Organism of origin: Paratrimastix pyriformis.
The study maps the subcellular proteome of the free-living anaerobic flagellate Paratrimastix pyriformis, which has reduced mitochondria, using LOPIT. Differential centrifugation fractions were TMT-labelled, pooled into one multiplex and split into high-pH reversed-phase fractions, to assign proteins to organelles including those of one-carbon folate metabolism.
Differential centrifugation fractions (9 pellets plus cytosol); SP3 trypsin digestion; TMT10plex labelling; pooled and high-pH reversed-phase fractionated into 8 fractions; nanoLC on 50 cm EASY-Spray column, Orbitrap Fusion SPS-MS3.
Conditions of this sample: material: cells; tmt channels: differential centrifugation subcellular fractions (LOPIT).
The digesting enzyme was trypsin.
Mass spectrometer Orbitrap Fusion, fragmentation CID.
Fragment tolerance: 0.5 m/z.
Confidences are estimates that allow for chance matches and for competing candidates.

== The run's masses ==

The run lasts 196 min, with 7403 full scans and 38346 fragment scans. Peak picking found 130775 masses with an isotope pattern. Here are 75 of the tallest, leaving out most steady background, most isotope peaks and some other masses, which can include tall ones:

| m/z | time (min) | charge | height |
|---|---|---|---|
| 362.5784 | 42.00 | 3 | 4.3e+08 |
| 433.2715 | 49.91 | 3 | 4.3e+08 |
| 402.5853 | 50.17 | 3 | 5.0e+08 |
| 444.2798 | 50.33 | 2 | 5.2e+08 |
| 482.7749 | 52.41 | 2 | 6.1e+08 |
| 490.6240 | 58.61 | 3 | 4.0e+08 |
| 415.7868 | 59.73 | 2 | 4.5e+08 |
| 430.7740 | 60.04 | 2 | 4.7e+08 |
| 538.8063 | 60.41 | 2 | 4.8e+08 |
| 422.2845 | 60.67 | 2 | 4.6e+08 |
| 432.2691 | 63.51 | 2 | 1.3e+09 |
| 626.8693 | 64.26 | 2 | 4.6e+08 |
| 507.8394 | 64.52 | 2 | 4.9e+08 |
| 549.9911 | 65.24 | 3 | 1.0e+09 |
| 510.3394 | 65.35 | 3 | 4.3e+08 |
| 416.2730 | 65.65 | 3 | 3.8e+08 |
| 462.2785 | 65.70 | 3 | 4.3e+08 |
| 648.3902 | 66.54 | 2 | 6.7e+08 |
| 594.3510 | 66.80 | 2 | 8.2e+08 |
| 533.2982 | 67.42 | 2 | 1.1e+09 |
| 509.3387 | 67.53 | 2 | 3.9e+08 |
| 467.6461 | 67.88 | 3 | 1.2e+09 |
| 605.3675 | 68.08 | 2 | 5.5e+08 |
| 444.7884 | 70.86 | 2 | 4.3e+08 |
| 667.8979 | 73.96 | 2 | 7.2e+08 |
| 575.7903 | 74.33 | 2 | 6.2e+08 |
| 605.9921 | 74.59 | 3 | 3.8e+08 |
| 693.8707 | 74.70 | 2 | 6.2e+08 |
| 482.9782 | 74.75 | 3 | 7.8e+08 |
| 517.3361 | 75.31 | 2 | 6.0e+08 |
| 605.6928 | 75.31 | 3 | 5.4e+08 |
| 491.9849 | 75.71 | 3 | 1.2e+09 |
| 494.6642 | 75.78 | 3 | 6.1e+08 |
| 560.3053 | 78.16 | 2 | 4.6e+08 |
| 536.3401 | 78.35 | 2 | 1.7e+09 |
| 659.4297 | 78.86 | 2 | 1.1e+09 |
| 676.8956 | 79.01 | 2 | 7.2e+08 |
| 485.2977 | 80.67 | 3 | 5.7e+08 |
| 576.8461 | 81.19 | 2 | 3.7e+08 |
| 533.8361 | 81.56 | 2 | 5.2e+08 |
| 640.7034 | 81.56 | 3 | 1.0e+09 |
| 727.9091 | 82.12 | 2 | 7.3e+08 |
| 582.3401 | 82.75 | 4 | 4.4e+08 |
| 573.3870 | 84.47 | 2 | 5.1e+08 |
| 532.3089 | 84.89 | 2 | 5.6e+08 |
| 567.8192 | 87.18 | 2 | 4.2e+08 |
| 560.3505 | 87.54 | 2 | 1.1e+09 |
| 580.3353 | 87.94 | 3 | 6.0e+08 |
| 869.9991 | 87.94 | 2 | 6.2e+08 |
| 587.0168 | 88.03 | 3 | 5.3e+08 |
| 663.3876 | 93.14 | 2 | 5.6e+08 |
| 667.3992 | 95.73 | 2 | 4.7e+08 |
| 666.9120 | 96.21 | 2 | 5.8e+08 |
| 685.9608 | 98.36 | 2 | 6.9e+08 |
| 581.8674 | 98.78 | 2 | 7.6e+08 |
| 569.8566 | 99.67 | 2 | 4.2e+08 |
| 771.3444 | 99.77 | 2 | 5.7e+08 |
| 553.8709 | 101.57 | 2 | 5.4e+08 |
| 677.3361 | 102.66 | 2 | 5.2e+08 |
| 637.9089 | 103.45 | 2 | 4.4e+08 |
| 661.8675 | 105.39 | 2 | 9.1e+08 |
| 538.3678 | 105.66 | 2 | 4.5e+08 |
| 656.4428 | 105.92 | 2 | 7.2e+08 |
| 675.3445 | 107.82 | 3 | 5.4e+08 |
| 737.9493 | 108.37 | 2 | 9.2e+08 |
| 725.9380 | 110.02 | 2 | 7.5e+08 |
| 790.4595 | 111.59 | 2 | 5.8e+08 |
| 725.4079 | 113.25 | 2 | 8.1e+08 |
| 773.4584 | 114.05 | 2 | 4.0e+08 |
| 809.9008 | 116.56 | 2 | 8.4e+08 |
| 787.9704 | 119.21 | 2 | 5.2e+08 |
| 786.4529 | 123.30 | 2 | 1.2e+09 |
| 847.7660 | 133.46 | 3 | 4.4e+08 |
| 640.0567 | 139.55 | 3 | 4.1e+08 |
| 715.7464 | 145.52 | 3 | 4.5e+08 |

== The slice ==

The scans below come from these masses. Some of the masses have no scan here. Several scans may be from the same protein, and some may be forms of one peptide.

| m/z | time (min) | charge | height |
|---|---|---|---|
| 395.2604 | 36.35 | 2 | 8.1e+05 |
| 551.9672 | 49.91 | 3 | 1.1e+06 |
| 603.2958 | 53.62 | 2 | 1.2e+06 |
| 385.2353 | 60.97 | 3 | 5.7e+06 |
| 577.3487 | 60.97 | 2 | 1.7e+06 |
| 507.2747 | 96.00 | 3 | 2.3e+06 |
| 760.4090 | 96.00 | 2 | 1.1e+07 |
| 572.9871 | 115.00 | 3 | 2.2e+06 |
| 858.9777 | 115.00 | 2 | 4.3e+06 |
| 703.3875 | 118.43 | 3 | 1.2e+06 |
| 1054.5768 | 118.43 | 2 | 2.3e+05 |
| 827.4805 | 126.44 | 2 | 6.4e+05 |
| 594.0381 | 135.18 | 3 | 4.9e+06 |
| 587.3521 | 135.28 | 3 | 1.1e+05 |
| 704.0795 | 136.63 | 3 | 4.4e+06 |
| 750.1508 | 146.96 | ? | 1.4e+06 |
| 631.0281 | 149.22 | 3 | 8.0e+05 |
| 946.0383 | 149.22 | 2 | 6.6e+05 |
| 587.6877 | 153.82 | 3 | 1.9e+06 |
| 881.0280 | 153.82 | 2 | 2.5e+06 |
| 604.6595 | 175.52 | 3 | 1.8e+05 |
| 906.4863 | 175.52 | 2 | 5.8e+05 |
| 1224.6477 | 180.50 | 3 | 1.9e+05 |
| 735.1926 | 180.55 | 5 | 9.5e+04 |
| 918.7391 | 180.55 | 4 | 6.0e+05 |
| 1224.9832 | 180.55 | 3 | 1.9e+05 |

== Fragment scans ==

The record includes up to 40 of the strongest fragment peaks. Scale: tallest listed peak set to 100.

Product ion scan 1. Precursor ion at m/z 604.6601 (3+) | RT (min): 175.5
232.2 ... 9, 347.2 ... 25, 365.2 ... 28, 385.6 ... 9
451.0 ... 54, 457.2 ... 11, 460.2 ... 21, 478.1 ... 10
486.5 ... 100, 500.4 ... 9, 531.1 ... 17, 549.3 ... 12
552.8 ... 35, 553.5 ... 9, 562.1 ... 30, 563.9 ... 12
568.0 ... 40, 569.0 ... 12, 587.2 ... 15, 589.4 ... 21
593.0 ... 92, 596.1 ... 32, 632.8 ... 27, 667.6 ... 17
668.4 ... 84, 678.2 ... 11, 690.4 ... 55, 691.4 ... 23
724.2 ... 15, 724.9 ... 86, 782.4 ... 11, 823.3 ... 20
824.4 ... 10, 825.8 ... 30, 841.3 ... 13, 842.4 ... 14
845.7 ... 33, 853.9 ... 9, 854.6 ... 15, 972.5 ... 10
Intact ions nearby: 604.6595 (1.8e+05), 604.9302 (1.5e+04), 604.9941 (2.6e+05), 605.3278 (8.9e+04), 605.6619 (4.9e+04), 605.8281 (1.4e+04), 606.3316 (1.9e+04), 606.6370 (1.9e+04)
Top candidate: [TMT6plex]-FVLTPLAYEALDSGS (prob. 99%)
Source protein: Pre-mRNA-splicing factor RSE1 (PAPYR_6125, A0ABQ8UH97)
Fragment assignments: 486.5 = b7²⁺ | 724.9 = b11²⁺ | 668.4 = b10²⁺ | 690.4 = b4 | 451.0 = b6²⁺ | 568.0 = b8²⁺ | 825.8 = b13²⁺ | 365.2 = y4 | 632.8 = b9²⁺ | 347.2 = y4-H2O | 691.4 = b4+i | 460.2 = y5-H2O | 589.4 = b3 | 841.3 = y8 | 549.3 = y6 | 782.4 = b12²⁺ | 678.2 = y7 | 478.1 = y5 | 232.2 = y3-H2O | 853.9 = b14²⁺

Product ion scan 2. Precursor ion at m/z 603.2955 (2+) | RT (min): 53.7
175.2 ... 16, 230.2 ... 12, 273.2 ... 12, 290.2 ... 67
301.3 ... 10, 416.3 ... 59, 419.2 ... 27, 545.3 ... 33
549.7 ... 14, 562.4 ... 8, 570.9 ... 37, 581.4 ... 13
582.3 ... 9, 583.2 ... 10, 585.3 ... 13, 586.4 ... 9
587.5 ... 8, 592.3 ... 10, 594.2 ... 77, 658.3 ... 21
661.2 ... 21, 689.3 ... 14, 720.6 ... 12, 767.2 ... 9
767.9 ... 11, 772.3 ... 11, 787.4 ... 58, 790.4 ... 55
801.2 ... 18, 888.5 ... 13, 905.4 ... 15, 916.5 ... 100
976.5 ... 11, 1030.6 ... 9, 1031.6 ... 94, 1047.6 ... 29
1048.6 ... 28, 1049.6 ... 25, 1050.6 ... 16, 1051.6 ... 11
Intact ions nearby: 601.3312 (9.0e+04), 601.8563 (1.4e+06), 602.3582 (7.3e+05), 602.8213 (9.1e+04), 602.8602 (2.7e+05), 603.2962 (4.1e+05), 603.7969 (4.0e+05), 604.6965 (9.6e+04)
Top candidate: [TMT6plex]-ADELEEDR (prob. 99%)
Source protein: Ubiquitin carboxyl-terminal hydrolase (PAPYR_158, A0ABQ8UVM1)
Fragment assignments: 916.5 = b6 | 1031.6 = b7 | 594.2 = precursor-H2O²⁺ | 290.2 = y2 | 416.3 = b2 | 787.4 = b5 | 790.4 = y6 | 545.3 = b3 | 419.2 = y3 | 658.3 = b4 | 175.2 = y1 | 905.4 = y7 | 888.5 = a6 or y7-NH3 | 273.2 = a1 | 301.3 = b1

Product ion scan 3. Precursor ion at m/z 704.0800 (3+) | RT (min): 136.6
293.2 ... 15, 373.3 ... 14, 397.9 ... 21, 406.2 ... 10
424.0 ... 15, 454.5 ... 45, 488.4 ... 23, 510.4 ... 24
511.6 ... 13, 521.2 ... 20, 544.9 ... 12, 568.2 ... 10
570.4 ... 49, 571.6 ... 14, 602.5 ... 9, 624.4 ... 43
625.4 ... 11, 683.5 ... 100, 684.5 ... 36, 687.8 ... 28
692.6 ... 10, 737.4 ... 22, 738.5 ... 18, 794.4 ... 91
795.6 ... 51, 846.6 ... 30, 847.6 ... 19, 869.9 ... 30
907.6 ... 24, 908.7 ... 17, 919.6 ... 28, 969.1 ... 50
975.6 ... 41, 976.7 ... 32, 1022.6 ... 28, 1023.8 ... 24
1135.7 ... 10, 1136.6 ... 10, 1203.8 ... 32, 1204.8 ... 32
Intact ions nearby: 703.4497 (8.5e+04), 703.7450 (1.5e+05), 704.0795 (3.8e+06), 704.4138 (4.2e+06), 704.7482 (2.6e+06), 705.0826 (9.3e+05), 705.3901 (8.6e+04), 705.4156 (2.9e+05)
Top candidate: [TMT6plex]-QLVIYELDLGLNHVVR (prob. 99%)
Source protein: Pre-mRNA-splicing factor RSE1 (PAPYR_6125, A0ABQ8UH97)
Fragment assignments: 683.5 = b4 | 794.4 = y7 | 795.6 = y7+i | 570.4 = b3 | 454.5 = y8²⁺ | 624.4 = y5 | 975.6 = b6 | 684.5 = b4+i | 976.7 = b6+i | 1203.8 = b8 | 869.9 = b13²⁺ | 846.6 = b5 | 687.8 = b10²⁺ | 1022.6 = y9 | 510.4 = y4 | 907.6 = y8 | 488.4 = b6²⁺ | 737.4 = y6 | 397.9 = y7²⁺ | 847.6 = b5+i | 908.7 = y8+i | 424.0 = b5²⁺ | 373.3 = y3 | 544.9 = b7²⁺ | 625.4 = y5+i | 568.2 = y10²⁺ | 1135.7 = y10 | 602.5 = b8²⁺

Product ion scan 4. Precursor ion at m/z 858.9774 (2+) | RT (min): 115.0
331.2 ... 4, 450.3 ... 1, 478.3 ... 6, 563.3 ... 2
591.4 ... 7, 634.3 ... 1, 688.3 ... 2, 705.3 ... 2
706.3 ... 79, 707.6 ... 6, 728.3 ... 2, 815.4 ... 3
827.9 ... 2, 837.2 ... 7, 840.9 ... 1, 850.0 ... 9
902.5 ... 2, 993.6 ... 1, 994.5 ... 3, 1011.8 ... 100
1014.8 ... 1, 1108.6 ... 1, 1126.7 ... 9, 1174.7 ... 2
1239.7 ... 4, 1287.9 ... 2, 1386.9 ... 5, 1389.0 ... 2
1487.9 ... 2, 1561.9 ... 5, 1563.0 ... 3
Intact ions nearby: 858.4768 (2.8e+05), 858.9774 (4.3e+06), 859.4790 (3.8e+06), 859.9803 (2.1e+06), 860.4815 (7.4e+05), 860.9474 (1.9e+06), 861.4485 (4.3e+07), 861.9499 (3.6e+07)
Top candidate: [TMT6plex]-TFLDPVSGQLTGPR (prob. 99%)
Source protein: Pre-mRNA-splicing factor RSE1 (PAPYR_6125, A0ABQ8UH97)
Fragment assignments: 1011.8 = y10 | 706.3 = b4 | 1126.7 = y11 | 850.0 = precursor-H2O²⁺ | 591.4 = b3 | 478.3 = b2 | 1386.9 = y13 | 1239.7 = y12 | 331.2 = b1 | 815.4 = y8 | 994.5 = y10-NH3 | 728.3 = y7 | 902.5 = b6 | 1389.0 = b11 | 1287.9 = b10 | 1174.7 = b9 | 993.6 = y10-H2O | 1108.6 = y11-H2O | 450.3 = a2

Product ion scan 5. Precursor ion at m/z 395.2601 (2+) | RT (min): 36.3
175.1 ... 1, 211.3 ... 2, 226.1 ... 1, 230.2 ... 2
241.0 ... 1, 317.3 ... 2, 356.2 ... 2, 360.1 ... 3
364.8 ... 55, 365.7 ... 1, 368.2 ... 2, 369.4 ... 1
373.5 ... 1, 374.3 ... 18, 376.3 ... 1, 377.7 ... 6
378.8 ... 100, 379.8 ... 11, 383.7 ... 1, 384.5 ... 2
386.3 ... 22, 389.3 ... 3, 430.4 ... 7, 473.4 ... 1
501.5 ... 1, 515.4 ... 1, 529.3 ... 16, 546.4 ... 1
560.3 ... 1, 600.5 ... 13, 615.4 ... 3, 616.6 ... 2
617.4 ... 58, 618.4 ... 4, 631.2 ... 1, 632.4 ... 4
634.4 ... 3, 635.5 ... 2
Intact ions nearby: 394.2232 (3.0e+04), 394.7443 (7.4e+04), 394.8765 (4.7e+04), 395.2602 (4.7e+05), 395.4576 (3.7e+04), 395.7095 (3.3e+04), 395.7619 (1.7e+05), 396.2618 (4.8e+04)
Top candidate: no peptide assigned

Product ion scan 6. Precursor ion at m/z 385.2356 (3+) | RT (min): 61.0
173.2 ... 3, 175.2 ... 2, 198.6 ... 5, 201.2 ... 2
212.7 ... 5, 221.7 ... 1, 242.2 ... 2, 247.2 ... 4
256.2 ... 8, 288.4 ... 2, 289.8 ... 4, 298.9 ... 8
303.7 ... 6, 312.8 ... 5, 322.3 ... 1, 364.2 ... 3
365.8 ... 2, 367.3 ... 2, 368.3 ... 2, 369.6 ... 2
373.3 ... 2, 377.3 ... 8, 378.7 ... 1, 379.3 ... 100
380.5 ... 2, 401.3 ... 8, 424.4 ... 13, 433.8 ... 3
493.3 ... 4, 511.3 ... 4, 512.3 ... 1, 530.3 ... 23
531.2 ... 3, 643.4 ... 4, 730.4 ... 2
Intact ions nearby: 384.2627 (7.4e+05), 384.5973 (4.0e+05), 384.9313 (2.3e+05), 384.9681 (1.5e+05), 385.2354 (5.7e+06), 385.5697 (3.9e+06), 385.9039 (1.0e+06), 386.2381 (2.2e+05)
Top candidate: [TMT6plex]-GHSLELLR (prob. 99%)
Source protein: Pre-mRNA-splicing factor RSE1 (PAPYR_6125, A0ABQ8UH97)
Fragment assignments: 379.3 = precursor-H2O³⁺ | 530.3 = y4 | 424.4 = b2 | 256.2 = b3²⁺ | 401.3 = y3 | 377.3 = b5²⁺ | 212.7 = b2²⁺ | 312.8 = b4²⁺ | 643.4 = y5 | 511.3 = b3 | 493.3 = b3-H2O | 433.8 = b6²⁺ | 531.2 = y4+i | 730.4 = y6 | 365.8 = y6²⁺ | 201.2 = y3²⁺ | 175.2 = y1 | 512.3 = b3+i

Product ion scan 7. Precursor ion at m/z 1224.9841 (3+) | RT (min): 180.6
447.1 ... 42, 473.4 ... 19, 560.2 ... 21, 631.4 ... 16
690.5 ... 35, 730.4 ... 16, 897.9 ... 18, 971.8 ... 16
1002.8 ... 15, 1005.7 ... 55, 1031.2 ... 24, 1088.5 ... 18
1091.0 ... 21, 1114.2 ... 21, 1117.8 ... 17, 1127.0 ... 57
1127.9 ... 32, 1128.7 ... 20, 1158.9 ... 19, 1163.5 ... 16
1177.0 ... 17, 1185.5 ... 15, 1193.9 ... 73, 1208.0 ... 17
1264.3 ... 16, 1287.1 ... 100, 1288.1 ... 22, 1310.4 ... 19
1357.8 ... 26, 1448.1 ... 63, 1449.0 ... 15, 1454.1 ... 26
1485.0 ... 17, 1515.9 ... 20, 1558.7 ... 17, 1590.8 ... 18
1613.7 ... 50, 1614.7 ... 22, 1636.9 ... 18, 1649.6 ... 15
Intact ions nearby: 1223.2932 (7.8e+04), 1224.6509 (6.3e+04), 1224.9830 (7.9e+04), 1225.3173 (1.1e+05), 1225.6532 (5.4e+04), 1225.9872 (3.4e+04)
Top candidate: [TMT6plex]-FVLTPLAYEALDSGSSFASEAC[Carbamidomethyl]PEGIVAIAK[TMT6plex] selected as M+1 (prob. 90%)
Source protein: Pre-mRNA-splicing factor RSE1 (PAPYR_6125, A0ABQ8UH97)
Fragment assignments: 1287.1 = y10 | 1193.9 = b21²⁺ | 1448.1 = b11 | 1127.0 = y9 | 1005.7 = b17-H2O²⁺ | 1613.7 = b29²⁺ | 447.1 = y2 | 690.5 = b4 | 1127.9 = y9+i | 1357.8 = y11 | 1288.1 = y10+i | 897.9 = b15²⁺ | 730.4 = y5 | 971.8 = b7 | 631.4 = y4 | 1449.0 = b11+i

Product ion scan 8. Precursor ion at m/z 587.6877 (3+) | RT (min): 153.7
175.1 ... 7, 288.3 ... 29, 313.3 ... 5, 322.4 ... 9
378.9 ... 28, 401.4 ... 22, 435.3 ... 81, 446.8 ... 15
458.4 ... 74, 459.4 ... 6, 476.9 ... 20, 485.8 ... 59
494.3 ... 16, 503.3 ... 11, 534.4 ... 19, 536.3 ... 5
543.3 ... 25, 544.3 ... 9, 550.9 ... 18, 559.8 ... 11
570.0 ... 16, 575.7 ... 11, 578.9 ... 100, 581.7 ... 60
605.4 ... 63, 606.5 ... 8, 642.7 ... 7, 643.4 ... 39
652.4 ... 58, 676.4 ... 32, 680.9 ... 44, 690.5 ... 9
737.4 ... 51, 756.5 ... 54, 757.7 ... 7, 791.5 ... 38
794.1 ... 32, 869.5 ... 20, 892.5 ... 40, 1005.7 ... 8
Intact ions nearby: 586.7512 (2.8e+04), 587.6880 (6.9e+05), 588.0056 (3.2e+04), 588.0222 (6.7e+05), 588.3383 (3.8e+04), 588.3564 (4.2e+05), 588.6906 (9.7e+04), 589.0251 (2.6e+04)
Top candidate: [TMT6plex]-VQSVLLTDAFGIIR (prob. 99%)
Source protein: Pre-mRNA-splicing factor RSE1 (PAPYR_6125, A0ABQ8UH97)
Fragment assignments: 578.9 = b9²⁺ | 458.4 = y4 | 605.4 = y5 | 581.7 = precursor-H2O³⁺ | 485.8 = b7²⁺ | 652.4 = b10²⁺ | 756.5 = b5 | 737.4 = b12²⁺ | 680.9 = b11²⁺ | 892.5 = y8 | 643.4 = b4 | 791.5 = y7 | 794.1 = b13²⁺ | 676.4 = y6 | 288.3 = y2 | 378.9 = b5²⁺ | 543.3 = b8²⁺ | 401.4 = y3 | 476.9 = b7-H2O²⁺ | 869.5 = b6 | 534.4 = b8-H2O²⁺ | 550.9 = y10-H2O²⁺ | 494.3 = y9-H2O²⁺ | 570.0 = b9-H2O²⁺ | 446.8 = y8²⁺ | 503.3 = y9²⁺ | 559.8 = y10²⁺ | 322.4 = b4²⁺ | 1005.7 = y9 | 606.5 = y5+i | 175.1 = y1 | 757.7 = b5+i | 459.4 = y4+i

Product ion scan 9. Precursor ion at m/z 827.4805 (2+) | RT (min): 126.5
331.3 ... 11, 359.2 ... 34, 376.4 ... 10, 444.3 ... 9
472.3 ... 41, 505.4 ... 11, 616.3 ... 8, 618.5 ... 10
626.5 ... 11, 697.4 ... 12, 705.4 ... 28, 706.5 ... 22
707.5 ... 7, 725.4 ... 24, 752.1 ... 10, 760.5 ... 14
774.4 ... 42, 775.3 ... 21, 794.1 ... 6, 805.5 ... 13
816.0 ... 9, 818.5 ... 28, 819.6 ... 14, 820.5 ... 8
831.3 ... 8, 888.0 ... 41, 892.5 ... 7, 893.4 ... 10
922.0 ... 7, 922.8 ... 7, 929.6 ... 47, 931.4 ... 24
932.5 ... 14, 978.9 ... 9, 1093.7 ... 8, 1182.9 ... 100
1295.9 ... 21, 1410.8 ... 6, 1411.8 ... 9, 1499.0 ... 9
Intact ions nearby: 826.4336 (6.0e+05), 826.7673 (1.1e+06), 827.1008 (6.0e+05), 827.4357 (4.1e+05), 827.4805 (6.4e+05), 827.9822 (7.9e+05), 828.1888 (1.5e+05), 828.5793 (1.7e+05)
Top candidate: [TMT6plex]-ELPGVPTAVWTVR (prob. 75%)
Source protein: Pre-mRNA-splicing factor RSE1 (PAPYR_6125, A0ABQ8UH97), if the peptide is right
Fragment assignments: 1182.9 = y11 | 929.6 = y8 | 472.3 = b2 | 359.2 = b1 | 818.5 = precursor-H2O²⁺ | 725.4 = b5 | 1295.9 = y12 | 697.4 = a5 | 331.3 = a1 | 626.5 = b4 | 444.3 = a2 | 1093.7 = b9

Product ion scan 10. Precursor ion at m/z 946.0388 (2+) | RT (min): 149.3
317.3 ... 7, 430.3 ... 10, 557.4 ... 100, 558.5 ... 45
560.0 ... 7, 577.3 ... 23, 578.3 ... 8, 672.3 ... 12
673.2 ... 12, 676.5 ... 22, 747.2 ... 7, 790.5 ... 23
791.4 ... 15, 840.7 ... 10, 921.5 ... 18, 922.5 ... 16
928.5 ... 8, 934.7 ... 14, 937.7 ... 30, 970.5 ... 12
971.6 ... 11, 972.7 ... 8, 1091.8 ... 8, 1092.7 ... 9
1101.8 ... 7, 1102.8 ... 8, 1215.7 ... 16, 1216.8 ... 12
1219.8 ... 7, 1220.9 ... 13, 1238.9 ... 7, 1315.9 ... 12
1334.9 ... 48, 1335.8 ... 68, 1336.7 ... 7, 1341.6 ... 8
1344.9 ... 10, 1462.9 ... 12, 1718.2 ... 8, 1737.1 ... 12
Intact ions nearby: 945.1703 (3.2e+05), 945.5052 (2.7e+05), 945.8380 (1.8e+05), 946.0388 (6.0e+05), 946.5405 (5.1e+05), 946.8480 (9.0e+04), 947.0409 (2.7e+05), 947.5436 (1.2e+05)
Top candidate: [TMT6plex]-SLFVNMGLQN[Deamidated]GVLLR (prob. 99%)
Source protein: Pre-mRNA-splicing factor RSE1 (PAPYR_6125, A0ABQ8UH97)
Fragment assignments: 557.4 = y5 | 1334.9 = b10 | 558.5 = y5+i | 577.3 = b3 | 790.5 = b5 | 676.5 = b4 | 921.5 = b6 | 1215.7 = y11 | 791.4 = b5+i | 1216.8 = y11+i | 672.3 = y6 | 970.5 = y9 | 430.3 = b2 | 1091.8 = b8 | 578.3 = b3+i | 317.3 = b1 | 1219.8 = b9

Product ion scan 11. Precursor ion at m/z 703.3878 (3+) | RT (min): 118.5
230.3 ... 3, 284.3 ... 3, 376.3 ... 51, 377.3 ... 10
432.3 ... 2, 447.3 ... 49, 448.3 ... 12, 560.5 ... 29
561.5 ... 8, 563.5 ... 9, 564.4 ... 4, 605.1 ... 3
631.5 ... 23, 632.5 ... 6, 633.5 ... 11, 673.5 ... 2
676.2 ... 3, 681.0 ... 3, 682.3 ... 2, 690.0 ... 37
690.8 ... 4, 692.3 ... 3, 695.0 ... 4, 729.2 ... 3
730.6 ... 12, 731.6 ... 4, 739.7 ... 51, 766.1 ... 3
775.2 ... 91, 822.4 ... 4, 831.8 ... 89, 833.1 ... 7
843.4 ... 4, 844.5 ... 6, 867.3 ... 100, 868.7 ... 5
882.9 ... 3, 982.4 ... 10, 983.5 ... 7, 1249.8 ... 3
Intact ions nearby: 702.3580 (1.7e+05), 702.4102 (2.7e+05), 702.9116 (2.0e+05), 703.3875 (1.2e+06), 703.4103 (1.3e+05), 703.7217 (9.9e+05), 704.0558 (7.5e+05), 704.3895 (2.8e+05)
Top candidate: [TMT6plex]-SFASEAC[Carbamidomethyl]PEGIVAIAK[TMT6plex] (prob. 99%)
Source protein: Pre-mRNA-splicing factor RSE1 (PAPYR_6125, A0ABQ8UH97)
Fragment assignments: 867.3 = b15²⁺ | 775.2 = b13²⁺ | 831.8 = b14²⁺ | 376.3 = y1 | 739.7 = b12²⁺ | 447.3 = y2 | 690.0 = b11²⁺ | 560.5 = y3 | 631.5 = y4 | 730.6 = y5 | 448.3 = y2+i | 633.5 = b10²⁺ | 377.3 = y1+i | 982.4 = b7 | 561.5 = y3+i | 983.5 = b7+i | 632.5 = y4+i | 731.6 = y5+i | 822.4 = b6 | 766.1 = b13-H2O²⁺ | 605.1 = b9²⁺ | 681.0 = b11-H2O²⁺

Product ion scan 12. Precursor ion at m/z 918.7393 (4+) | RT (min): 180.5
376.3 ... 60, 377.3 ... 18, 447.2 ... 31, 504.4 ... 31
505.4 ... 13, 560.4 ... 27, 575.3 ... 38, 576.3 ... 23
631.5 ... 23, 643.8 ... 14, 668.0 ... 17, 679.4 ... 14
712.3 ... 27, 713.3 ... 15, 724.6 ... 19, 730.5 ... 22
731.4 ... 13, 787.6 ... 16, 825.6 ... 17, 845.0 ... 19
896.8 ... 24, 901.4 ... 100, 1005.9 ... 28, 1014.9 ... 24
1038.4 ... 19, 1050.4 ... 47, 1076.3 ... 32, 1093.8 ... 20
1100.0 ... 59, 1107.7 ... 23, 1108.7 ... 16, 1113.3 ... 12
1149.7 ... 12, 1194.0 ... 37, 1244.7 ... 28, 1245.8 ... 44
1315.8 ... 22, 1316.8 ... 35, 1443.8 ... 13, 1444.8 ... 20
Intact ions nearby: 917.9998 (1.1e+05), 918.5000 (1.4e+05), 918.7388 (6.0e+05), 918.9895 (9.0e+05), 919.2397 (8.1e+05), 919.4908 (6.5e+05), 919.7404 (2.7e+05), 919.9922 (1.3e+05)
Against scan 11, this peptide measures about 1563.79 Da heavier. Shared peaks include scan 11's y1, y2, y3, y4 and y5.
Top candidate: [TMT6plex]-FVLTPLAYEALDSGSSFASEAC[Carbamidomethyl]PEGIVAIAK[TMT6plex] (prob. 90%)
Source protein: Pre-mRNA-splicing factor RSE1 (PAPYR_6125, A0ABQ8UH97)
Fragment assignments: 376.3 = y1 | 1050.4 = b18²⁺ | 1245.8 = b9-H2O | 1194.0 = b21²⁺ | 1316.8 = b10-H2O | 447.2 = y2 | 560.4 = y3 | 1014.9 = b17²⁺ | 896.8 = y15²⁺ | 631.5 = y4 | 730.5 = y5 | 1093.8 = b19²⁺ | 724.6 = b11²⁺ | 825.6 = y6-H2O or b13²⁺ | 668.0 = b10²⁺ | 787.6 = b5 or y13²⁺ | 679.4 = y11²⁺ | 643.8 = y10²⁺ | 731.4 = y5+i | 1113.3 = y20²⁺

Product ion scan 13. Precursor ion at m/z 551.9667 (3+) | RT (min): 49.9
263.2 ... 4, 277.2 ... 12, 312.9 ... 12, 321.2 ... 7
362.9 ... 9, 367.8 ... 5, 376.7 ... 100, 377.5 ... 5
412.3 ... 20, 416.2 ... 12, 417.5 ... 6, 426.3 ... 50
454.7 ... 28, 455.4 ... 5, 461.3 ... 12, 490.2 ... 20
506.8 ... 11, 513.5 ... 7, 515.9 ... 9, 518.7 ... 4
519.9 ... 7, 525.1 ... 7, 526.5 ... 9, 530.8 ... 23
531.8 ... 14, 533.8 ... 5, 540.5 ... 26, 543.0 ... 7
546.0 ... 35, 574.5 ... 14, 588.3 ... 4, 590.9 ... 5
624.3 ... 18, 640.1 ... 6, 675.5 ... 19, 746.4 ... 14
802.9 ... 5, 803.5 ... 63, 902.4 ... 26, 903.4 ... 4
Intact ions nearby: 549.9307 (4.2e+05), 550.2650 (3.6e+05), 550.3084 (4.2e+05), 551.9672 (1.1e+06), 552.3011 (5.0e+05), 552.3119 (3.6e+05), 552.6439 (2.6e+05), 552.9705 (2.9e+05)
Top candidate: [TMT6plex]-ADHAQVGATLNATR (prob. 99%)
Source protein: Uncharacterized protein (PAPYR_4467, A0ABQ8UMB7)
Fragment assignments: 376.7 = b5²⁺ | 803.5 = y8 | 426.3 = b6²⁺ | 546.0 = precursor-H2O³⁺ | 454.7 = b7²⁺ | 902.4 = y9 | 490.2 = b8²⁺ | 675.5 = y6 | 624.3 = b4 | 574.5 = y5 | 746.4 = y7 | 416.2 = b2 | 312.9 = b4²⁺ | 277.2 = b3²⁺ | 461.3 = y4 | 506.8 = y10-H2O²⁺ | 515.9 = y10²⁺ | 588.3 = b10-H2O²⁺ | 903.4 = y9+i

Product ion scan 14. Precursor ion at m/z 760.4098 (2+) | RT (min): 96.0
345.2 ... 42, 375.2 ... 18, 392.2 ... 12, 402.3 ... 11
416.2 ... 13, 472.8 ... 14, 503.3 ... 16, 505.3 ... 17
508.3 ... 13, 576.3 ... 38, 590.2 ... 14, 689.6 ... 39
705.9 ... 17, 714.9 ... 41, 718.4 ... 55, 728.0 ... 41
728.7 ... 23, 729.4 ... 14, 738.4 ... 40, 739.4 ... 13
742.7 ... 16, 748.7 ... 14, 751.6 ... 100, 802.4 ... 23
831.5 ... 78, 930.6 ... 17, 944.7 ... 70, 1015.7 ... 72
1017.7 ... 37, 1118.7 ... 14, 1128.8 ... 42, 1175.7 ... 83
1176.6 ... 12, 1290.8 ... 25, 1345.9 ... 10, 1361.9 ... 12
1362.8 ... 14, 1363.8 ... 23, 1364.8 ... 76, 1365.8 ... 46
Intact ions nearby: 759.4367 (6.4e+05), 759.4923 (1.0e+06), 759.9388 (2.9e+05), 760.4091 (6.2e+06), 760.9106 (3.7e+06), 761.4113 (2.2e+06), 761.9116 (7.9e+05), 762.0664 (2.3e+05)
Top candidate: [TMT6plex]-DGTSQLLALC[Carbamidomethyl]GR (prob. 99%)
Source protein: Pre-mRNA-splicing factor RSE1 (PAPYR_6125, A0ABQ8UH97)
Fragment assignments: 751.6 = precursor-H2O²⁺ | 1175.7 = y11 | 831.5 = b6 | 1015.7 = b8 | 944.7 = b7 | 718.4 = b5 | 345.2 = b1 | 1128.8 = b9 | 689.6 = y6 | 576.3 = y5 | 1017.7 = y9 | 802.4 = y7 | 375.2 = y3-NH3 | 505.3 = y4 | 930.6 = y8 | 503.3 = b3 | 1118.7 = y10 | 590.2 = b4 | 1176.6 = y11+i | 392.2 = y3 | 402.3 = b2 | 1345.9 = b11

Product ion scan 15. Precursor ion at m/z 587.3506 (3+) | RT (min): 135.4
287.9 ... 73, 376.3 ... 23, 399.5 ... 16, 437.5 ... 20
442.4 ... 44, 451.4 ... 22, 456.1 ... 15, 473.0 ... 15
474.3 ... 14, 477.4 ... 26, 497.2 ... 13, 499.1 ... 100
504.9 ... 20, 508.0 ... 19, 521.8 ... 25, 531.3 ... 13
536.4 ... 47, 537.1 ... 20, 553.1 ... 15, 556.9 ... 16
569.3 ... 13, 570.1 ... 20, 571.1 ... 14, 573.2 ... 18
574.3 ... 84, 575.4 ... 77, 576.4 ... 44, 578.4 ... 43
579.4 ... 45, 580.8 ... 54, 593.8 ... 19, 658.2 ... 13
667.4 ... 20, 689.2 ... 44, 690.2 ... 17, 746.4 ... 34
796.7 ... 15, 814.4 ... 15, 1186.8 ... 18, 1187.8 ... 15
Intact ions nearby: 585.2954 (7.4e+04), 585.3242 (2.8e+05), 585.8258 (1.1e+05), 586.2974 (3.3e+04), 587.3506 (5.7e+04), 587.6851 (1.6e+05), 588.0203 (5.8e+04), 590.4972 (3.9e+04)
Top candidate: [TMT6plex]-LPINFSLGDPTK[TMT6plex] (prob. 99%)
Source protein: Alpha-trehalose-phosphate synthase (PAPYR_9110, A0ABQ8UDF5)
Fragment assignments: 499.1 = b7-H2O²⁺ | 574.3 = y3 | 287.9 = y3²⁺ | 536.4 = b8²⁺ | 442.4 = b6-H2O²⁺ | 689.2 = y4 | 746.4 = y5 | 477.4 = y2 | 376.3 = y1 | 451.4 = b6²⁺ | 667.4 = b4 | 593.8 = b9²⁺ | 508.0 = b7²⁺ | 1186.8 = b9 | 690.2 = y4+i | 814.4 = b5 | 1187.8 = b9+i

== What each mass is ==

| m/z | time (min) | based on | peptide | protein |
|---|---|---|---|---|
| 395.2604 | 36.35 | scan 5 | unassigned | - |
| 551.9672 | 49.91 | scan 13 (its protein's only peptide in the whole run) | [TMT6plex]-ADHAQVGATLNATR | Uncharacterized protein (A0ABQ8UMB7) (rests on one peptide) |
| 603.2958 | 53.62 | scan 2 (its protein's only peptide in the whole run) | [TMT6plex]-ADELEEDR | Ubiquitin carboxyl-terminal hydrolase (A0ABQ8UVM1) (rests on one peptide) |
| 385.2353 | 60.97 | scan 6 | [TMT6plex]-GHSLELLR | Pre-mRNA-splicing factor RSE1 (A0ABQ8UH97) |
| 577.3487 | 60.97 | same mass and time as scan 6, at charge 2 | [TMT6plex]-GHSLELLR | Pre-mRNA-splicing factor RSE1 (A0ABQ8UH97) |
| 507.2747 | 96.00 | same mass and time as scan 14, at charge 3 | [TMT6plex]-DGTSQLLALC[Carbamidomethyl]GR | Pre-mRNA-splicing factor RSE1 (A0ABQ8UH97) |
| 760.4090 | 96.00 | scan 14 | [TMT6plex]-DGTSQLLALC[Carbamidomethyl]GR | Pre-mRNA-splicing factor RSE1 (A0ABQ8UH97) |
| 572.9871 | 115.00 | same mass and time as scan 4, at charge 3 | [TMT6plex]-TFLDPVSGQLTGPR | Pre-mRNA-splicing factor RSE1 (A0ABQ8UH97) |
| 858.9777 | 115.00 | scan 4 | [TMT6plex]-TFLDPVSGQLTGPR | Pre-mRNA-splicing factor RSE1 (A0ABQ8UH97) |
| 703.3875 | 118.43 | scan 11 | [TMT6plex]-SFASEAC[Carbamidomethyl]PEGIVAIAK[TMT6plex] | Pre-mRNA-splicing factor RSE1 (A0ABQ8UH97) |
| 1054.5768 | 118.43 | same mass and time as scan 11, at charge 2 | [TMT6plex]-SFASEAC[Carbamidomethyl]PEGIVAIAK[TMT6plex] | Pre-mRNA-splicing factor RSE1 (A0ABQ8UH97) |
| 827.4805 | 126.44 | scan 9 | [TMT6plex]-ELPGVPTAVWTVR (uncertain) | Pre-mRNA-splicing factor RSE1 (A0ABQ8UH97), if the peptide is right |
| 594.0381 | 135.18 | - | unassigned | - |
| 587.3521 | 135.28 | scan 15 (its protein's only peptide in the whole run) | [TMT6plex]-LPINFSLGDPTK[TMT6plex] | Alpha-trehalose-phosphate synthase (A0ABQ8UDF5) (rests on one peptide) |
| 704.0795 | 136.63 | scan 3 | [TMT6plex]-QLVIYELDLGLNHVVR | Pre-mRNA-splicing factor RSE1 (A0ABQ8UH97) |
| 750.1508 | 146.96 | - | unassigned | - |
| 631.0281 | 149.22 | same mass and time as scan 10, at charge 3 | [TMT6plex]-SLFVNMGLQN[Deamidated]GVLLR | Pre-mRNA-splicing factor RSE1 (A0ABQ8UH97) |
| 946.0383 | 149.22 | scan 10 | [TMT6plex]-SLFVNMGLQN[Deamidated]GVLLR | Pre-mRNA-splicing factor RSE1 (A0ABQ8UH97) |
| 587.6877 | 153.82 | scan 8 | [TMT6plex]-VQSVLLTDAFGIIR | Pre-mRNA-splicing factor RSE1 (A0ABQ8UH97) |
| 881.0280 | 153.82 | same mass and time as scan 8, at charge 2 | [TMT6plex]-VQSVLLTDAFGIIR | Pre-mRNA-splicing factor RSE1 (A0ABQ8UH97) |
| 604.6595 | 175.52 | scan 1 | [TMT6plex]-FVLTPLAYEALDSGS | Pre-mRNA-splicing factor RSE1 (A0ABQ8UH97) |
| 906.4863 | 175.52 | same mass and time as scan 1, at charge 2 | [TMT6plex]-FVLTPLAYEALDSGS | Pre-mRNA-splicing factor RSE1 (A0ABQ8UH97) |
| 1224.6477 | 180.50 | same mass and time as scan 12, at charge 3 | [TMT6plex]-FVLTPLAYEALDSGSSFASEAC[Carbamidomethyl]PEGIVAIAK[TMT6plex] | Pre-mRNA-splicing factor RSE1 (A0ABQ8UH97) |
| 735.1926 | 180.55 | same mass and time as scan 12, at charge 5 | [TMT6plex]-FVLTPLAYEALDSGSSFASEAC[Carbamidomethyl]PEGIVAIAK[TMT6plex] | Pre-mRNA-splicing factor RSE1 (A0ABQ8UH97) |
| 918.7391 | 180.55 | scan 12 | [TMT6plex]-FVLTPLAYEALDSGSSFASEAC[Carbamidomethyl]PEGIVAIAK[TMT6plex] | Pre-mRNA-splicing factor RSE1 (A0ABQ8UH97) |
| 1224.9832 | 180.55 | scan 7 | [TMT6plex]-FVLTPLAYEALDSGSSFASEAC[Carbamidomethyl]PEGIVAIAK[TMT6plex] selected as M+1 | Pre-mRNA-splicing factor RSE1 (A0ABQ8UH97) |

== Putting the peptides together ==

- Scans 1, 3, 4, 6, 7, 8, 10, 11, 12 and 14: 9 peptides of Pre-mRNA-splicing factor RSE1 (PAPYR_6125, A0ABQ8UH97). These scans cover residues 38-45, 52-65, 196-211, 398-409, 696-724 and 763-793 of its 1169 residues. Scan 9 may belong here too.